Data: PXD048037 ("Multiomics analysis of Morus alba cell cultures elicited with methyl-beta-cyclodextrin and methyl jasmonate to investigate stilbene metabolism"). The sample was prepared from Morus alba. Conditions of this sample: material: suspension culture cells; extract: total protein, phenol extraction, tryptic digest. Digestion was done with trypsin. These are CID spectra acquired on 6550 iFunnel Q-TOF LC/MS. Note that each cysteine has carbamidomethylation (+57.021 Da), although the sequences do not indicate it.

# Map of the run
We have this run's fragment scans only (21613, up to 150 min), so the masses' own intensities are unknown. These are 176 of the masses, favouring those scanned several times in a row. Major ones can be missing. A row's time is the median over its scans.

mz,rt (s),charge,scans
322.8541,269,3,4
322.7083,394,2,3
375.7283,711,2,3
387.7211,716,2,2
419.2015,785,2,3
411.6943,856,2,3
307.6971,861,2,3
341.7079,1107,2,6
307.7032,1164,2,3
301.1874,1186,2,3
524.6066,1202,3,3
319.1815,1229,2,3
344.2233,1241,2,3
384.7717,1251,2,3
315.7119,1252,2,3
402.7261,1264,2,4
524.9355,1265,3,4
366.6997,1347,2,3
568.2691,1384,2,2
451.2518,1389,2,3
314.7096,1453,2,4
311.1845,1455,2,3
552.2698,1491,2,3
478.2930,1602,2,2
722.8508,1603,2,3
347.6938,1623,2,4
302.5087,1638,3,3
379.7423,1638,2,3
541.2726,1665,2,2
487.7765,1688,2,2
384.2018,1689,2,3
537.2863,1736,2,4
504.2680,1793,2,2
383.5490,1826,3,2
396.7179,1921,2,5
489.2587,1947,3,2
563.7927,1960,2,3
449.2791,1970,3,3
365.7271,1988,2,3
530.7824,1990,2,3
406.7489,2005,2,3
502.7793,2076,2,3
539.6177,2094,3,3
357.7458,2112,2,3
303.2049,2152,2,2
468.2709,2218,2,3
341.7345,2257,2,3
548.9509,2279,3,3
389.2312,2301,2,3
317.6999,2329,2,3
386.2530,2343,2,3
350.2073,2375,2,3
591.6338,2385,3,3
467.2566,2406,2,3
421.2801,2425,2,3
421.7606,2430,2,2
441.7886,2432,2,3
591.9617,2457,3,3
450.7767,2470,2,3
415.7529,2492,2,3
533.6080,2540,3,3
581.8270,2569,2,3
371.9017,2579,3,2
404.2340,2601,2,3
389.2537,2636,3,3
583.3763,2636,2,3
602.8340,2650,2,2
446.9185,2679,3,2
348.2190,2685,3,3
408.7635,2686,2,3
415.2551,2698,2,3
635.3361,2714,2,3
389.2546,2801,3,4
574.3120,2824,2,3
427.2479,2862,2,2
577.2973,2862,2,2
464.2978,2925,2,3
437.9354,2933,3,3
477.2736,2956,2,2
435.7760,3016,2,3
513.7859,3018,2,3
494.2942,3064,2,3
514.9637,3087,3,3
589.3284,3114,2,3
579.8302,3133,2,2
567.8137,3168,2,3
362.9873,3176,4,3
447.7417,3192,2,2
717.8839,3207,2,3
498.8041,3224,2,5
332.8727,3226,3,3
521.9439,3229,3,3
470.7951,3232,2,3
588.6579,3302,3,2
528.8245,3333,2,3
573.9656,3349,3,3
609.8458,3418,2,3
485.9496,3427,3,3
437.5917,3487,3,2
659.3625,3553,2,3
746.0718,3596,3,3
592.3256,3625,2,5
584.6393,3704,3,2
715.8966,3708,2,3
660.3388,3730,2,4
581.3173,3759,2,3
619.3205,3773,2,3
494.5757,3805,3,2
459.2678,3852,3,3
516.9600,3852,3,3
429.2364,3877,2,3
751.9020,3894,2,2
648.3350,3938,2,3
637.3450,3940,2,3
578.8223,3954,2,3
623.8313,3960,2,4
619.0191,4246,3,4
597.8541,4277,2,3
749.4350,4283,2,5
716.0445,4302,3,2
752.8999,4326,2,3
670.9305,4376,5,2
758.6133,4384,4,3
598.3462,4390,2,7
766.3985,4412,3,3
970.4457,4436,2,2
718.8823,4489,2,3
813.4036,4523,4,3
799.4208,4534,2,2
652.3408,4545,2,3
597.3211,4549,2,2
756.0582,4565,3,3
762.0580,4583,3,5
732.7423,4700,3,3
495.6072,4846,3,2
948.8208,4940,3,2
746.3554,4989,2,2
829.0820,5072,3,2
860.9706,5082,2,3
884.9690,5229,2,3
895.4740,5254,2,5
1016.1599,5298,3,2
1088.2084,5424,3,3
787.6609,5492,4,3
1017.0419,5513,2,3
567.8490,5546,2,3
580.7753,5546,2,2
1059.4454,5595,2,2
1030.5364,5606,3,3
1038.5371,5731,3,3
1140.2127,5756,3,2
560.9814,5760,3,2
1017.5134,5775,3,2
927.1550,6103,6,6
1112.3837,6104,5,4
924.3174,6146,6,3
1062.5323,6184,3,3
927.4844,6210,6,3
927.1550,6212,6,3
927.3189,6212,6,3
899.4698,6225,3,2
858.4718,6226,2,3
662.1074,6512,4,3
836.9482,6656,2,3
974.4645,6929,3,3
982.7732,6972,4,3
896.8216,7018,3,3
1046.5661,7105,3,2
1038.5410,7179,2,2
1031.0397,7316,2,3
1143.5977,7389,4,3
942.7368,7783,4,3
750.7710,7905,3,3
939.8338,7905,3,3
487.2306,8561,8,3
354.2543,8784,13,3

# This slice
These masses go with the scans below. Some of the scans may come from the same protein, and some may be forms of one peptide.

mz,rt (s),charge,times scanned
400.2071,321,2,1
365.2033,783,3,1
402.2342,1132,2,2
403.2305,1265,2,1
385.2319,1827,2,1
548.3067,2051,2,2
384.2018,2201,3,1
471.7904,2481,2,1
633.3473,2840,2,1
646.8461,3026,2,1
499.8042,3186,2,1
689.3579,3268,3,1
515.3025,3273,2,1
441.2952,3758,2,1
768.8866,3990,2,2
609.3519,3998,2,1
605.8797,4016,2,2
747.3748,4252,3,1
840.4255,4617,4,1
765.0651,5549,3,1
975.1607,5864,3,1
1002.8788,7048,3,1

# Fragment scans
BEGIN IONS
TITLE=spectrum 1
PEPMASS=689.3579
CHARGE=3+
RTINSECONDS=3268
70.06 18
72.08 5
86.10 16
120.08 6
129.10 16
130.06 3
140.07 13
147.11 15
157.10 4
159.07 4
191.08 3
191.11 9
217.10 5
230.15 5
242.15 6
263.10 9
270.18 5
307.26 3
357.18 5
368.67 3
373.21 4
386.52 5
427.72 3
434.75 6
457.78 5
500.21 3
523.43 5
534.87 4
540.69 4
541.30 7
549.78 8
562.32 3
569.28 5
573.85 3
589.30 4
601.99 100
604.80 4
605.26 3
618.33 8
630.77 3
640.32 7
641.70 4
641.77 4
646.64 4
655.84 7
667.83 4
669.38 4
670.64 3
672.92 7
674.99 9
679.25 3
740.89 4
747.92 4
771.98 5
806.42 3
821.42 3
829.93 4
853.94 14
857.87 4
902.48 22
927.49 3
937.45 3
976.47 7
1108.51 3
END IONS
Candidate: FDPPEGIVIDDGAAKPAPEK 90%
Explained peaks:
ion	m/z
y18³⁺	601.99
y18²⁺	902.48
imm P	70.06
y1-H2O	129.10
imm L/I	86.10
y17²⁺	853.94
b2	263.10
y11²⁺	549.78
y5	541.30
y13²⁺	655.84
y9²⁺	434.75
imm V	72.08
y6	669.38
y3	373.21
y15²⁺	740.89

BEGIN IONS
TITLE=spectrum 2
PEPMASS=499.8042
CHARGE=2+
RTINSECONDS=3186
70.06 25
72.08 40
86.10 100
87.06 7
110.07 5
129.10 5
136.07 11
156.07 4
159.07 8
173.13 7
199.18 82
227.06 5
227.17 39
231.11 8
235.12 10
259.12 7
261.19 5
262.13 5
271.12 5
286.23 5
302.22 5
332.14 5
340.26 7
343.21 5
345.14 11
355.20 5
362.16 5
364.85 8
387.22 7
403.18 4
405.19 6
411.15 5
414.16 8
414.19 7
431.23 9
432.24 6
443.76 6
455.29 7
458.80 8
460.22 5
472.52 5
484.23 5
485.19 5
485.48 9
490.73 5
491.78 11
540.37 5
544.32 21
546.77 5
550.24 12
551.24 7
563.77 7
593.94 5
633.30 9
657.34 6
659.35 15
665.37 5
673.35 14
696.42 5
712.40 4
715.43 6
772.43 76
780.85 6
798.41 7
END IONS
Candidate: LLLDLQQR 95%
Explained peaks:
ion	m/z
imm L/I	86.10
a2	199.18
y6	772.43
b2	227.17
y4	544.32
y5	659.35
b3	340.26
b4	455.29
b6	696.42

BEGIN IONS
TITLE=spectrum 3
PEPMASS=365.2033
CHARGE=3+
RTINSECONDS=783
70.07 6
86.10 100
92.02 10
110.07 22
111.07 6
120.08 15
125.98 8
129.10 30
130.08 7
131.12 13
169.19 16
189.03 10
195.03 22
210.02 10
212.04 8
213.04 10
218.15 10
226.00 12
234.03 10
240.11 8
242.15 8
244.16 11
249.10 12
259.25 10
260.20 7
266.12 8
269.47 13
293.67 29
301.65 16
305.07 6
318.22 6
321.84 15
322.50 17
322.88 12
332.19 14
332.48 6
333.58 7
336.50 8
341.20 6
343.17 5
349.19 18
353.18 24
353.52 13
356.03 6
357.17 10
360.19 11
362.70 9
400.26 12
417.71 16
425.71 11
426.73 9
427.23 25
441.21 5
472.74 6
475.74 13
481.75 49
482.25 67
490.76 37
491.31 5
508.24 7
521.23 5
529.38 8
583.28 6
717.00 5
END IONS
Candidate: IQHEWRPK 85%; or something unlisted 15%
Explained peaks:
ion	m/z
imm L/I	86.10
y7-NH3²⁺	482.25
y7-H2O²⁺	481.75
y7²⁺	490.76
y1-H2O	129.10
y4²⁺	293.67
imm H	110.07
y5-H2O²⁺	349.19
y3	400.26
b6²⁺	425.71
y2	244.16
y6²⁺	426.73
b2	242.15
int. QH	266.12
b4	508.24
y1-NH3	130.08
imm P	70.07

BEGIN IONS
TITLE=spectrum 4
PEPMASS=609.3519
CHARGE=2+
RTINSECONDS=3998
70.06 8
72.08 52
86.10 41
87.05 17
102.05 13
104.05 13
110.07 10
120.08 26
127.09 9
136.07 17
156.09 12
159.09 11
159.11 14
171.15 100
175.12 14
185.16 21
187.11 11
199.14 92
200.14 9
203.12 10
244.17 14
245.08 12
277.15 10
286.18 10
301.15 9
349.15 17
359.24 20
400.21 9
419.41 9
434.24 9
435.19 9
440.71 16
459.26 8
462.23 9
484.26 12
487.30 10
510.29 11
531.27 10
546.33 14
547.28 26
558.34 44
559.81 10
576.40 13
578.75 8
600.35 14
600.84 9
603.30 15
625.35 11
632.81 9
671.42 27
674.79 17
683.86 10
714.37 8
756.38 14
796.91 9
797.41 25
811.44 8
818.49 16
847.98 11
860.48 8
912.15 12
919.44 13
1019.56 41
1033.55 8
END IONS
Candidate: VVSNFIAQALR 99%
Explained peaks:
ion	m/z
a2	171.15
b2	199.14
imm V	72.08
y5	558.34
y9	1019.56
imm L/I	86.10
y6	671.42
imm F	120.08
y3	359.24
imm N	87.05
y7	818.49
parent-H2O²⁺	600.35
y1	175.12
int. VS-CO	159.11
int. VS	187.11
y9²⁺	510.29
y4	487.30
y10²⁺	559.81
b3	286.18
parent-NH3²⁺	600.84
int. VSN	301.15

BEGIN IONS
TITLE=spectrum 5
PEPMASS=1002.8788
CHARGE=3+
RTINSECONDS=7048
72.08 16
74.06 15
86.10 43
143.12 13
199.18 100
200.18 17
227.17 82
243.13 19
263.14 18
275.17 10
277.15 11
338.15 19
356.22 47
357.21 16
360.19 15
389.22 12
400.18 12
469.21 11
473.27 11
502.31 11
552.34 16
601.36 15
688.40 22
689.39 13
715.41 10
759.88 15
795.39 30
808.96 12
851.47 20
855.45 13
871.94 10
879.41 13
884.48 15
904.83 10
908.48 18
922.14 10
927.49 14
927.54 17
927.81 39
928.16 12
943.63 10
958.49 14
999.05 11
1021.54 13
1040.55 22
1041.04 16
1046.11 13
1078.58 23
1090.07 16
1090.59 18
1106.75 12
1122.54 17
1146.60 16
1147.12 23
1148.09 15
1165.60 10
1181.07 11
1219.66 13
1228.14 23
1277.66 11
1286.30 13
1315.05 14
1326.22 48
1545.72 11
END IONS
Candidate: LLEPVYLVEIQAPEQALGGIYSVLNQK with a sodium ion in place of a proton (+21.982 Da) (unlocalised) 90%
Explained peaks:
ion	m/z
a2	199.18
b2	227.17
y24²⁺	1326.22
b3	356.22
imm L/I	86.10
y10	1078.58
y22²⁺	1228.14
y19²⁺	1040.55
y6	688.40
y7	851.47
int. VY	263.14
b8	927.54
b5	552.34
y21²⁺	1146.60
imm V	72.08
y20²⁺	1090.07
int. PVY	360.19
y5	601.36
y1²⁺	74.06
y25³⁺	927.49
y16²⁺	855.45
y3	389.22
y4	502.31
y23²⁺	1277.66
y2	275.17
b6	715.41

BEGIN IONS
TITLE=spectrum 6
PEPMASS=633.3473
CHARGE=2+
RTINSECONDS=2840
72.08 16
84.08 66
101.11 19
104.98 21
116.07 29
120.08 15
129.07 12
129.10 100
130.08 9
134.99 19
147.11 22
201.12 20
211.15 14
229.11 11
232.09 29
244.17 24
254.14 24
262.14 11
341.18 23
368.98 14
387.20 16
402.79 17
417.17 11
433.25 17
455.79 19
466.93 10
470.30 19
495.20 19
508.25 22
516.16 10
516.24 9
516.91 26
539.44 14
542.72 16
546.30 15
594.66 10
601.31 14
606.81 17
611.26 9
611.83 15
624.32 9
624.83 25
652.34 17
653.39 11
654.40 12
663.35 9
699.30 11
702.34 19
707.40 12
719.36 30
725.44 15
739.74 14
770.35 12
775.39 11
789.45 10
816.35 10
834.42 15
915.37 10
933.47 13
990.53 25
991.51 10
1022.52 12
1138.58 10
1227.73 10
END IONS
Candidate: KFGVTEFVNPK 65%; or something unlisted 35%
Explained peaks:
ion	m/z
y1-H2O	129.10
imm K-NH3	84.08
parent-NH3²⁺	624.83
y9	990.53
y2	244.17
y3-NH3	341.18
y1	147.11
a1	101.11
imm V	72.08
imm F	120.08
y7	834.42
b9	1022.52
y1-NH3	130.08

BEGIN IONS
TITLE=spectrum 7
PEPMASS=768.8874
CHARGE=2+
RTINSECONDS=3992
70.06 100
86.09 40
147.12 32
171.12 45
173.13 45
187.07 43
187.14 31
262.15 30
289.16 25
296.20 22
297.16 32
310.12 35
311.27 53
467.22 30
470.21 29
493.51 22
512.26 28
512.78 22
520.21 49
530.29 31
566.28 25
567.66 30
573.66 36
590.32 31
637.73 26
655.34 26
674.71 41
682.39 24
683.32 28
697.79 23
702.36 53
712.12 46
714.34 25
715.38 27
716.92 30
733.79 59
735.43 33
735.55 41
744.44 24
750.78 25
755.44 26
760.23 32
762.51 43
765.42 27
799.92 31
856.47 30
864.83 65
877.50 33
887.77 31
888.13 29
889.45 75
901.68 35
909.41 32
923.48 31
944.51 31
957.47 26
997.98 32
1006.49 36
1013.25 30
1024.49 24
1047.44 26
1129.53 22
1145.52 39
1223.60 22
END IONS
Candidate: no peptide assigned

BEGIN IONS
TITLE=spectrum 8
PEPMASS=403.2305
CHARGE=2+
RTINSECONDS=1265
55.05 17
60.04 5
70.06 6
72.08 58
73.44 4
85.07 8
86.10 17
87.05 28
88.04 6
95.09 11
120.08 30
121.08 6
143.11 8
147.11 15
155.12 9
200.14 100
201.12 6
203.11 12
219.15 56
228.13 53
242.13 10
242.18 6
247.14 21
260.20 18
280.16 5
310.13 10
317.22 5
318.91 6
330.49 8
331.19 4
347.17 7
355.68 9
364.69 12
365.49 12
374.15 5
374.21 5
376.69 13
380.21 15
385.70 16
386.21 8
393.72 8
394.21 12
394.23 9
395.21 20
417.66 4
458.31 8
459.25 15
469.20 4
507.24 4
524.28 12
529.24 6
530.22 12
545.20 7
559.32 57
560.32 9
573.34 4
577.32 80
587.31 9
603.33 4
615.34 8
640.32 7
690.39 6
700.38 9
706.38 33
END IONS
Candidate: VFNQGLK 95%
Explained peaks:
ion	m/z
imm V	72.08
y5	559.32
a2	219.15
y6	706.38
imm F	120.08
b2	247.14
y2	260.20
imm L/I	86.10
y1	147.11
parent-H2O²⁺	394.23
b5-NH3	529.24
y5²⁺	280.16
y3	317.22

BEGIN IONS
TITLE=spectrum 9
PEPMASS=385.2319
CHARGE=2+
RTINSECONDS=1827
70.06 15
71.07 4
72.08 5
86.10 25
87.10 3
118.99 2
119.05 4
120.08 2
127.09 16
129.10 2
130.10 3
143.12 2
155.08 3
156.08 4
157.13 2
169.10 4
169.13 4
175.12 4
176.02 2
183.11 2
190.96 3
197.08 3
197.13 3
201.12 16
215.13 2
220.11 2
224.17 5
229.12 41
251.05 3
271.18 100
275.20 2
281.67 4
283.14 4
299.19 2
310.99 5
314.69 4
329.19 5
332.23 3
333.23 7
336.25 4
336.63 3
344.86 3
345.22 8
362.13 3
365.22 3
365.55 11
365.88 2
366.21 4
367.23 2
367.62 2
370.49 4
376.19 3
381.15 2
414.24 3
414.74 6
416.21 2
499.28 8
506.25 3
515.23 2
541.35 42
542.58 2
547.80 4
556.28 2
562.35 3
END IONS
Candidate: LDPVIGR 25%; or something unlisted 75%
Explained peaks:
ion	m/z
y5²⁺	271.18
y5	541.35
b2	229.12
imm L/I	86.10
a2	201.12
imm P	70.06
y3	345.22
imm V	72.08
int. PV-CO	169.13
y1	175.12
imm L/I iso1	87.10
int. PV	197.13
int. PVIG	367.23

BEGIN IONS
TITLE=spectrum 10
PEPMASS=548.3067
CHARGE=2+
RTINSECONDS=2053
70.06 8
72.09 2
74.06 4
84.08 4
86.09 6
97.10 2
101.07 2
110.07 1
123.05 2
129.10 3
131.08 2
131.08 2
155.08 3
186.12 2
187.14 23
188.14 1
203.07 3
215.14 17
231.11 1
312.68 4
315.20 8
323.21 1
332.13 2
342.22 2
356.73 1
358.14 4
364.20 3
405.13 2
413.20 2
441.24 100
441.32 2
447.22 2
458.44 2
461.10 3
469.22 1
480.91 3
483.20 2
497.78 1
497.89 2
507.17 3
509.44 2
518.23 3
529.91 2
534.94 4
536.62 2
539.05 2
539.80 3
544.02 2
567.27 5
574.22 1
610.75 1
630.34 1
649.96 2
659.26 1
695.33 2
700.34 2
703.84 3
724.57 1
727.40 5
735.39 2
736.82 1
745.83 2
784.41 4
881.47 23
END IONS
Candidate: TLPGPVTDPAK 99%
Explained peaks:
ion	m/z
y9²⁺	441.24
y9	881.47
a2	187.14
b2	215.14
imm P	70.06
y3	315.20
imm L/I	86.09
int. PGPVTD	567.27
y7	727.40
imm K-NH3	84.08
y8	784.41
a1	74.06
int. PG	155.08
y7²⁺	364.20
y1-H2O	129.10
y4-NH3	413.20
y10²⁺	497.78
y6	630.34

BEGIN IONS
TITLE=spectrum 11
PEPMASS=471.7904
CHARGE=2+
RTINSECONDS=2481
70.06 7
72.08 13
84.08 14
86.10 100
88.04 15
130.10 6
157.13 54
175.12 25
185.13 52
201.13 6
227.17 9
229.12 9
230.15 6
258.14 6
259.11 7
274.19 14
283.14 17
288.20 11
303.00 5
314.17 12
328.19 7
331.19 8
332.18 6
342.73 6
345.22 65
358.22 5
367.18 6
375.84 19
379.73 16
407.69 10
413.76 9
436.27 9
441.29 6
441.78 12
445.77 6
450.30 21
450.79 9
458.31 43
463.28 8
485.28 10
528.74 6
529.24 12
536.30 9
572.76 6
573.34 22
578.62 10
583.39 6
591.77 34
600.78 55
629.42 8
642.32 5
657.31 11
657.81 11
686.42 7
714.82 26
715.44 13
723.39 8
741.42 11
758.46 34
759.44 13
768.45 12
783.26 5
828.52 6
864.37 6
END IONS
Candidate: AIEK[Carbamyl]LGLR 90%
Explained peaks:
ion	m/z
imm L/I	86.10
y3	345.22
a2	157.13
b2	185.13
y4	458.31
y6	758.46
y1	175.12
y6²⁺	379.73
b7	768.45
b3	314.17
y2	288.20
y6-NH3	741.42
b4	485.28
y7²⁺	436.27
parent-NH3²⁺	463.28
y5	629.42
b6²⁺	328.19

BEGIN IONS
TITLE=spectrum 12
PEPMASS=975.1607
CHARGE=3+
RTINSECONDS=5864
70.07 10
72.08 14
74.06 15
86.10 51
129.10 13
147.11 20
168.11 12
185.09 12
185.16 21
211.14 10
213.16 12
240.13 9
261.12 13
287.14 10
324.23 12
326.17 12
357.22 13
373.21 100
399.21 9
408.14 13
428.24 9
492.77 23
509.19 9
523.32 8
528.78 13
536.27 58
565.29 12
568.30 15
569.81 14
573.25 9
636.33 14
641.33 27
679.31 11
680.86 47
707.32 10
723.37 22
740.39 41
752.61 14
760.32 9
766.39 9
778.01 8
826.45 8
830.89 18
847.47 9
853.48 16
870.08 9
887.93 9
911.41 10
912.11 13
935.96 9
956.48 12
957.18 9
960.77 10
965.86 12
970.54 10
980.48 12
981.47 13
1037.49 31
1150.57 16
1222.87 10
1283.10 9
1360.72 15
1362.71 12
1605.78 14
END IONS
Candidate: VIENANVIMATYEDPLLGDVMVYPEK 90%
Explained peaks:
ion	m/z
y3	373.21
y4	536.27
imm L/I	86.10
y12²⁺	680.86
b7	740.39
y9	1037.49
b6	641.33
b7-NH3	723.37
a2	185.16
y1	147.11
b8	853.48
y10	1150.57
y1²⁺	74.06
y12	1360.72
imm V	72.08
int. YP	261.12
int. YED	408.14
y8	980.48
int. PLL	324.23
b2	213.16
int. DPL	326.17
int. PL	211.14
imm P	70.07
int. TYED	509.19
y23-NH3²⁺	1283.10
y6	766.39

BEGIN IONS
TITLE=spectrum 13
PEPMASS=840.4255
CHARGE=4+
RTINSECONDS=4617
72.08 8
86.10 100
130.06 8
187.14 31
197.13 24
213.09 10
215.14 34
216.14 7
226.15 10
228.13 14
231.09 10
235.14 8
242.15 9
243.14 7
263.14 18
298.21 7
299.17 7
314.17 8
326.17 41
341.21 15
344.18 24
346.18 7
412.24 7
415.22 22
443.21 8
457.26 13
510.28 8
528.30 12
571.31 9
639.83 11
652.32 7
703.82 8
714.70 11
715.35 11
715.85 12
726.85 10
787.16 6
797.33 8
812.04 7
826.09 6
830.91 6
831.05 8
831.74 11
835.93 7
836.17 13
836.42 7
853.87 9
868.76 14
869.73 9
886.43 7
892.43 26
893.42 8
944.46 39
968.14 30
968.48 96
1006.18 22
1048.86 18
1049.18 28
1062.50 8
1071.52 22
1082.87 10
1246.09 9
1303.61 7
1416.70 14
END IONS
Candidate: ITEIAGVALSFDPKPIQGDWNGAGAHTNYSTK 90%
Explained peaks:
ion	m/z
imm L/I	86.10
y28³⁺ iso1	968.48
b3-H2O	326.17
y27³⁺	944.46
b2	215.14
a2	187.14
y28³⁺	968.14
y25³⁺	892.43
b3	344.18
b2-H2O	197.13
y20²⁺	1071.52
int. TEIA	415.22
y30³⁺	1048.86
int. AGV	228.13
y24³⁺	868.76
b4	457.26
parent-NH3⁴⁺	836.17
b5	528.30
int. PK	226.15
int. TE	231.09
int. DP	213.09
y16²⁺	853.87
y23²⁺	1246.09
y23³⁺	831.05
y13²⁺	703.82
y20-H2O²⁺	1062.50
int. EIA	314.17
imm V	72.08
parent-H2O⁴⁺	835.93
int. IQG	299.17

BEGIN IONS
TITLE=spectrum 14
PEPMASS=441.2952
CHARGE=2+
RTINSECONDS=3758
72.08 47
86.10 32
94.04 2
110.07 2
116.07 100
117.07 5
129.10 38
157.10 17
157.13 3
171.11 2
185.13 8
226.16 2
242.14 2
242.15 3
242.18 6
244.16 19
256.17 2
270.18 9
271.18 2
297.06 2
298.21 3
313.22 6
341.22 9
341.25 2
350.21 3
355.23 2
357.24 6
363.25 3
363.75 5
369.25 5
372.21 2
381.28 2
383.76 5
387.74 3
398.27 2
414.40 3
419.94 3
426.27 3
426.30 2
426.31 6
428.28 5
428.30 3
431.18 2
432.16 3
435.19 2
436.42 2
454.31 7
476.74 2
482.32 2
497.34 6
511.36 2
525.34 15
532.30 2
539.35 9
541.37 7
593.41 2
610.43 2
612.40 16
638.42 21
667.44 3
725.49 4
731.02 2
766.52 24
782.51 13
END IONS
Candidate: VGLALALKP 99%
Explained peaks:
ion	m/z
y1	116.07
imm V	72.08
a2	129.10
imm L/I	86.10
b8	766.52
b7	638.42
y2	244.16
b2	157.10
y6	612.40
b6	525.34
y8	782.51
b3	270.18
b4	341.22
int. LA	185.13
y5	541.37
b5	454.31
a4	313.22
y3	357.24
a6	497.34
a3	242.18
a5	426.31
y4	428.28
b8²⁺	383.76
int. LALA	369.25
y1 iso1	117.07
y7	725.49
y7²⁺	363.25
int. LAL	298.21
int. LA-CO	157.13
int. GLA	242.15
int. GL	171.11
y2-H2O	226.16
int. GLAL	355.23
int. ALA	256.17

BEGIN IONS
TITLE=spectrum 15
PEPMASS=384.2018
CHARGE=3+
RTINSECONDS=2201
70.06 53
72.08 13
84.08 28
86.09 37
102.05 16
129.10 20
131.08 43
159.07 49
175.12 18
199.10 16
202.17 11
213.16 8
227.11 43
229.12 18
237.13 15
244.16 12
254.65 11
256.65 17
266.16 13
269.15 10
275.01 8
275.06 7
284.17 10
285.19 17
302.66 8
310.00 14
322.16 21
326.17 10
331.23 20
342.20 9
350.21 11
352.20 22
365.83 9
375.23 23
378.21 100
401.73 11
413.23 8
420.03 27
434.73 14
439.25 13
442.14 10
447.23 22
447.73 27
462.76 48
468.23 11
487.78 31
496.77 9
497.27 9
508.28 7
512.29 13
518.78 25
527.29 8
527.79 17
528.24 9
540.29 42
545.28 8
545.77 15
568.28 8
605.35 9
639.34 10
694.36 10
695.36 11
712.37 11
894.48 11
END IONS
Candidate: ASVHLPFDHK 40%; or something unlisted 60%
Explained peaks:
ion	m/z
imm P	70.06
b2	159.07
a2	131.08
y9²⁺	540.29
imm L/I	86.09
y7²⁺	447.23
y5²⁺	322.16
b5²⁺	254.65
y2	284.17
y8²⁺	496.77
b6	605.35
b5	508.28

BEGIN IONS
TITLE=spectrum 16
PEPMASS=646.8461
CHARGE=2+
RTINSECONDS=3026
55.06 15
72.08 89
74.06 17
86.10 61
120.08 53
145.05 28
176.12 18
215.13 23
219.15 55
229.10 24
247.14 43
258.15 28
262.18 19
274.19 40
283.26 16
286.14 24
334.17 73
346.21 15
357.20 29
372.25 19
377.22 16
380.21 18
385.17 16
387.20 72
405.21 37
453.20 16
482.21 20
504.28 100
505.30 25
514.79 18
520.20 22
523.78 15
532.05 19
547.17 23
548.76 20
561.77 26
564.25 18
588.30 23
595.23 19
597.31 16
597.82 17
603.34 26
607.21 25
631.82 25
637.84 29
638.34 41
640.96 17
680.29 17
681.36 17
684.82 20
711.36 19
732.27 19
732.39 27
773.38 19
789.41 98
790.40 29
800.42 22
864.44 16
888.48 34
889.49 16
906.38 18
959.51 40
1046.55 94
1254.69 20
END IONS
Candidate: VFSAVGEVTEVR 99%
Explained peaks:
ion	m/z
b5	504.28
b8	789.41
y10	1046.55
imm V	72.08
b3	334.17
b4-H2O	387.20
a2	219.15
imm F	120.08
b2	247.14
parent-NH3²⁺	638.34
y2	274.19
y9	959.51
b4	405.21
y8	888.48
parent-H2O²⁺	637.84
int. SAV	258.15
y6	732.39
y5	603.34
y11-H2O²⁺	588.30
imm T	74.06
y11²⁺	597.31
a4	377.22
y10²⁺	523.78

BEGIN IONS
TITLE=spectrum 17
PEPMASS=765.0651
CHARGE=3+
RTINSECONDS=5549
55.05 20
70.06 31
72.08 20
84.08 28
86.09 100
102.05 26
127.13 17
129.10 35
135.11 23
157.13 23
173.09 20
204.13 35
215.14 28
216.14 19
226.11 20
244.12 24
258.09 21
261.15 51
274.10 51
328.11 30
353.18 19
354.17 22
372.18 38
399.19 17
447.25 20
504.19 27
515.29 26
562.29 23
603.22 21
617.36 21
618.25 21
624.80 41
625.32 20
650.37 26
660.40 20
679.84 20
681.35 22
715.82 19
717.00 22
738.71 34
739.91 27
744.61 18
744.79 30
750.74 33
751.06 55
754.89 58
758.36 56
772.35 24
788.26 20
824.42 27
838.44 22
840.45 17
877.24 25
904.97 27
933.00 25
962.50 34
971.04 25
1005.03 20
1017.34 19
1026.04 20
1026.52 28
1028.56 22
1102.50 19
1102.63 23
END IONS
Candidate: ELELEK[Carbamyl]FITHSVSFSEINK 90%
Explained peaks:
ion	m/z
imm L/I	86.09
y13²⁺	754.89
y2	261.15
y11²⁺	624.80
b3	372.18
a2	215.14
y7	824.42
y15²⁺	904.97
y12²⁺	681.35
b3-H2O	354.17
imm V	72.08
y17²⁺	1026.04
y14²⁺	840.45

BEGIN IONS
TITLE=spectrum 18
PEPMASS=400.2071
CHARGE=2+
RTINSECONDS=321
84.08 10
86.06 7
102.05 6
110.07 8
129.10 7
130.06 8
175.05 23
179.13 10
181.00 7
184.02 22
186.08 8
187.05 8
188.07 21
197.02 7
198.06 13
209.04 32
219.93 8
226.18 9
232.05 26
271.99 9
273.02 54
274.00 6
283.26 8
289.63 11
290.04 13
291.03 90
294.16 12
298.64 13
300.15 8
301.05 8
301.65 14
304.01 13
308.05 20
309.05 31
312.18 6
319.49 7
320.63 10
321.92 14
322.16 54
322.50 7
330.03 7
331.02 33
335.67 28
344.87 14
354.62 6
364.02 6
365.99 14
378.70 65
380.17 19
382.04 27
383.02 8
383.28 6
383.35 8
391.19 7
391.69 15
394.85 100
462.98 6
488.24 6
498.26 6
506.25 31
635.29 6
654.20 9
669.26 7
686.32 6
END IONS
Candidate: no peptide assigned

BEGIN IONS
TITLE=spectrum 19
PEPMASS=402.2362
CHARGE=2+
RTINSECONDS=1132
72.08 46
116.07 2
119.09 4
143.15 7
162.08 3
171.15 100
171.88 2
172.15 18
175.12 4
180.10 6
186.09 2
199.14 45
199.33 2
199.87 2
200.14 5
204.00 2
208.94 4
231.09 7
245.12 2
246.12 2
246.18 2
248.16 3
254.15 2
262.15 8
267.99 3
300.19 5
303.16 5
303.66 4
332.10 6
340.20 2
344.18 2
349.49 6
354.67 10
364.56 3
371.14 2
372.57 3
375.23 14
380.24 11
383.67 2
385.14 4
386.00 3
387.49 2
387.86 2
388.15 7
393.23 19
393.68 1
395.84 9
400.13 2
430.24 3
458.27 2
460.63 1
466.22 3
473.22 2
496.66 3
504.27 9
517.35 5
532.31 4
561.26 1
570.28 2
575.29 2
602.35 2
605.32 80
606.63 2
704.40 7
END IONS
Candidate: VVTELSR 99%
Explained peaks:
ion	m/z
a2	171.15
y5	605.32
imm V	72.08
b2	199.14
parent-H2O²⁺	393.23
a2 iso1	172.15
y3	375.23
y4	504.27
y2	262.15
int. TE	231.09
y6	704.40
y5²⁺	303.16
b2 iso1	200.14
b3	300.19
y1	175.12
y6-NH3²⁺	344.18
y2-NH3	245.12

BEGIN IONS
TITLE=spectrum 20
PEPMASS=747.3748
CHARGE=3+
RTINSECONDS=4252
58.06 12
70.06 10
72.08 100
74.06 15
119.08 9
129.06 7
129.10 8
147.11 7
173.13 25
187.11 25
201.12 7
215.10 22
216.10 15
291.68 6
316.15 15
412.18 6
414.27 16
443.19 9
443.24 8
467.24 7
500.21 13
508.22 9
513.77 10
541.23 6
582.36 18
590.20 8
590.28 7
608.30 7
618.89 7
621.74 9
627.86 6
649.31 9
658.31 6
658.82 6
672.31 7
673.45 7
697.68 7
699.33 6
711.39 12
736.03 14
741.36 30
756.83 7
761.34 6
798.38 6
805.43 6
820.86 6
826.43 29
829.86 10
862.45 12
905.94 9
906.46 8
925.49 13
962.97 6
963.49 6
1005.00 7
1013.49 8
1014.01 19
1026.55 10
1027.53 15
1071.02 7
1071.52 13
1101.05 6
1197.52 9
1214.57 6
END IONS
Candidate: unknown

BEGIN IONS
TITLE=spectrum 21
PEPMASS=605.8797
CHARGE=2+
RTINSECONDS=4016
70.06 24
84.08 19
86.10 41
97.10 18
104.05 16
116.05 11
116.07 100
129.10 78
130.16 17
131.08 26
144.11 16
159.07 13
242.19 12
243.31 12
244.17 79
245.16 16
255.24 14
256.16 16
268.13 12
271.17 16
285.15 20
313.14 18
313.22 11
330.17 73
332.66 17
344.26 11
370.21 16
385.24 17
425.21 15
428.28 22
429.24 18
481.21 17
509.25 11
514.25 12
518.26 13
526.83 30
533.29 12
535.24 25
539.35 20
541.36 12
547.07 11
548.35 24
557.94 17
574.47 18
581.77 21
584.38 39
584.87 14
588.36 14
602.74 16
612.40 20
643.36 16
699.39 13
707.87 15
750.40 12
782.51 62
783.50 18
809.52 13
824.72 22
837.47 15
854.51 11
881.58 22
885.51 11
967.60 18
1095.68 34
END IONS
Relative to scan 14, this peptide measures about 329.17 Da heavier. The peaks in common include that scan's y1, y2, y4, y6 and y8. Moved by the same mass, divided by the ion's charge: scan 14's b6 to 854.51 (b9 here), b7 to 967.60 (b10 here), b8 to 1095.68 (b11 here), b8²⁺ to 548.35 (b11²⁺ here).
Candidate: SAK[Carbamyl]VGLALALKP 75%; or [Carbamyl]-SAKVGLALALKP 10%
The peaks do not settle the modification site.
Explained peaks for the first candidate:
ion	m/z
y1	116.07
y2	244.17
b3	330.17
y8	782.51
imm L/I	86.10
b11	1095.68
a2	131.08
b11²⁺	548.35
imm P	70.06
y4	428.28
y9	881.58
y6	612.40
imm K-NH3	84.08
b4	429.24
b3-NH3	313.14
b10	967.60
int. K[Carbamyl]V	271.17
b9-NH3	837.47
b2	159.07
b9	854.51
int. ALK	313.22

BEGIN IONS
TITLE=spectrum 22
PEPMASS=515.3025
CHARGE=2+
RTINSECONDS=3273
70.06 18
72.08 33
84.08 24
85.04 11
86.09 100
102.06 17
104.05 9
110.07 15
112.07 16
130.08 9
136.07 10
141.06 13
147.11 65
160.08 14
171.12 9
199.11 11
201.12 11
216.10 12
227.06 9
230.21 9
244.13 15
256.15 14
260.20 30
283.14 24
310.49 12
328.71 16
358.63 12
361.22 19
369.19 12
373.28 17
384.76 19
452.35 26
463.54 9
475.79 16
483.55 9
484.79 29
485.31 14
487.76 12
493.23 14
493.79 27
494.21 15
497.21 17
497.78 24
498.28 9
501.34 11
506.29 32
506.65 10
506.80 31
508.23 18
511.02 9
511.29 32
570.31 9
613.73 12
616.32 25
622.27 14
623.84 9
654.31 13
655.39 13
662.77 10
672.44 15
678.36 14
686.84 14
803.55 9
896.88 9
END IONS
Candidate: EDIK[Carbamyl]QLLK 90%
Explained peaks:
ion	m/z
imm L/I	86.09
y1	147.11
parent-H2O²⁺	506.29
y2	260.20
imm K-NH3	84.08
y6-NH3²⁺	384.76
a1	102.06
y3	373.28
y5	672.44
y4	501.34
y1-NH3	130.08

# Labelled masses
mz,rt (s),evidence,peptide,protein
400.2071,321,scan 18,not assigned,-
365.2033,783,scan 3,IQHEWRPK,Mitochondrial outer membrane protein porin of 34 kDa (W9QZM5)
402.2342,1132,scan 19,VVTELSR,Chaperone protein (W9RSC3)
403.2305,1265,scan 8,VFNQGLK,Chaperone protein (W9RSC3)
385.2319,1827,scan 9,LDPVIGR (only a guess),"Chaperone protein (W9RSC3), if the peptide is right"
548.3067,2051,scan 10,TLPGPVTDPAK,Glutamine synthetase (W9SNP7)
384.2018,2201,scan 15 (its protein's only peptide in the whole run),ASVHLPFDHK (only a guess),"Translocon-associated protein subunit alpha (W9QKE0), if the peptide is right (rests on one peptide)"
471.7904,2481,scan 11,AIEK[Carbamyl]LGLR,Glutamine synthetase (W9SNP7)
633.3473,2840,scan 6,KFGVTEFVNPK (uncertain),"a variant or close relative of Alcohol dehydrogenase (W9S5B0), if the peptide is right"
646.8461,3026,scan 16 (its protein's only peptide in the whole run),VFSAVGEVTEVR,Heterogeneous nuclear ribonucleoprotein Q (W9QJ30) (rests on one peptide)
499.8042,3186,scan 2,LLLDLQQR,Chaperone surA (W9RAX5)
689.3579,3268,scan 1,FDPPEGIVIDDGAAKPAPEK,L-ascorbate peroxidase (W9QYX9)
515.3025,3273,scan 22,EDIK[Carbamyl]QLLK,L-ascorbate peroxidase (W9QYX9)
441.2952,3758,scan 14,VGLALALKP,Mitochondrial outer membrane protein porin of 34 kDa (W9QZM5)
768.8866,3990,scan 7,not assigned,-
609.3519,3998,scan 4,VVSNFIAQALR,UDP-glucuronate decarboxylase (W9R277)
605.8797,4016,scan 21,SAK[Carbamyl]VGLALALKP (site uncertain),Mitochondrial outer membrane protein porin of 34 kDa (W9QZM5)
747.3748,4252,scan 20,not assigned,-
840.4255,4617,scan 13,ITEIAGVALSFDPKPIQGDWNGAGAHTNYSTK,Glutamine synthetase (W9SNP7)
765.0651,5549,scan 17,ELELEK[Carbamyl]FITHSVSFSEINK,Alcohol dehydrogenase (W9S5B0)
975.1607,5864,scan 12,VIENANVIMATYEDPLLGDVMVYPEK,Elongation factor 2 (W9R0F3)
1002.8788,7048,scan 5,"LLEPVYLVEIQAPEQALGGIYSVLNQK and a sodium ion in place of a proton (+21.982 Da), position not fixed by the fragments",Elongation factor 2 (W9R0F3)

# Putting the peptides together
- Scans 1 and 22: 2 peptides of L-ascorbate peroxidase (L484_013363, W9QYX9, Morus notabilis). These scans cover residues 89-96 and 341-360 of its 420 residues.
- Scans 3, 14 and 21: 3 peptides of Mitochondrial outer membrane protein porin of 34 kDa (L484_001516, W9QZM5, Morus notabilis). These scans cover residues 241-248 and 265-276 of its 276 residues.
- Scans 5 and 12: 2 peptides of Elongation factor 2 (L484_016271, W9R0F3, Morus notabilis). These scans cover residues 219-244 and 763-789 of its 881 residues.
- Scans 8 and 19: 2 peptides of Chaperone protein (L484_004713, W9RSC3, Morus notabilis). These scans cover residues 66-72 and 827-833 of its 911 residues. Scan 9 may belong here too.
- Scans 10, 11 and 13: 3 peptides of Glutamine synthetase (L484_001109, W9SNP7, Morus notabilis). These scans cover residues 39-49, 224-255 and 269-276 of its 327 residues.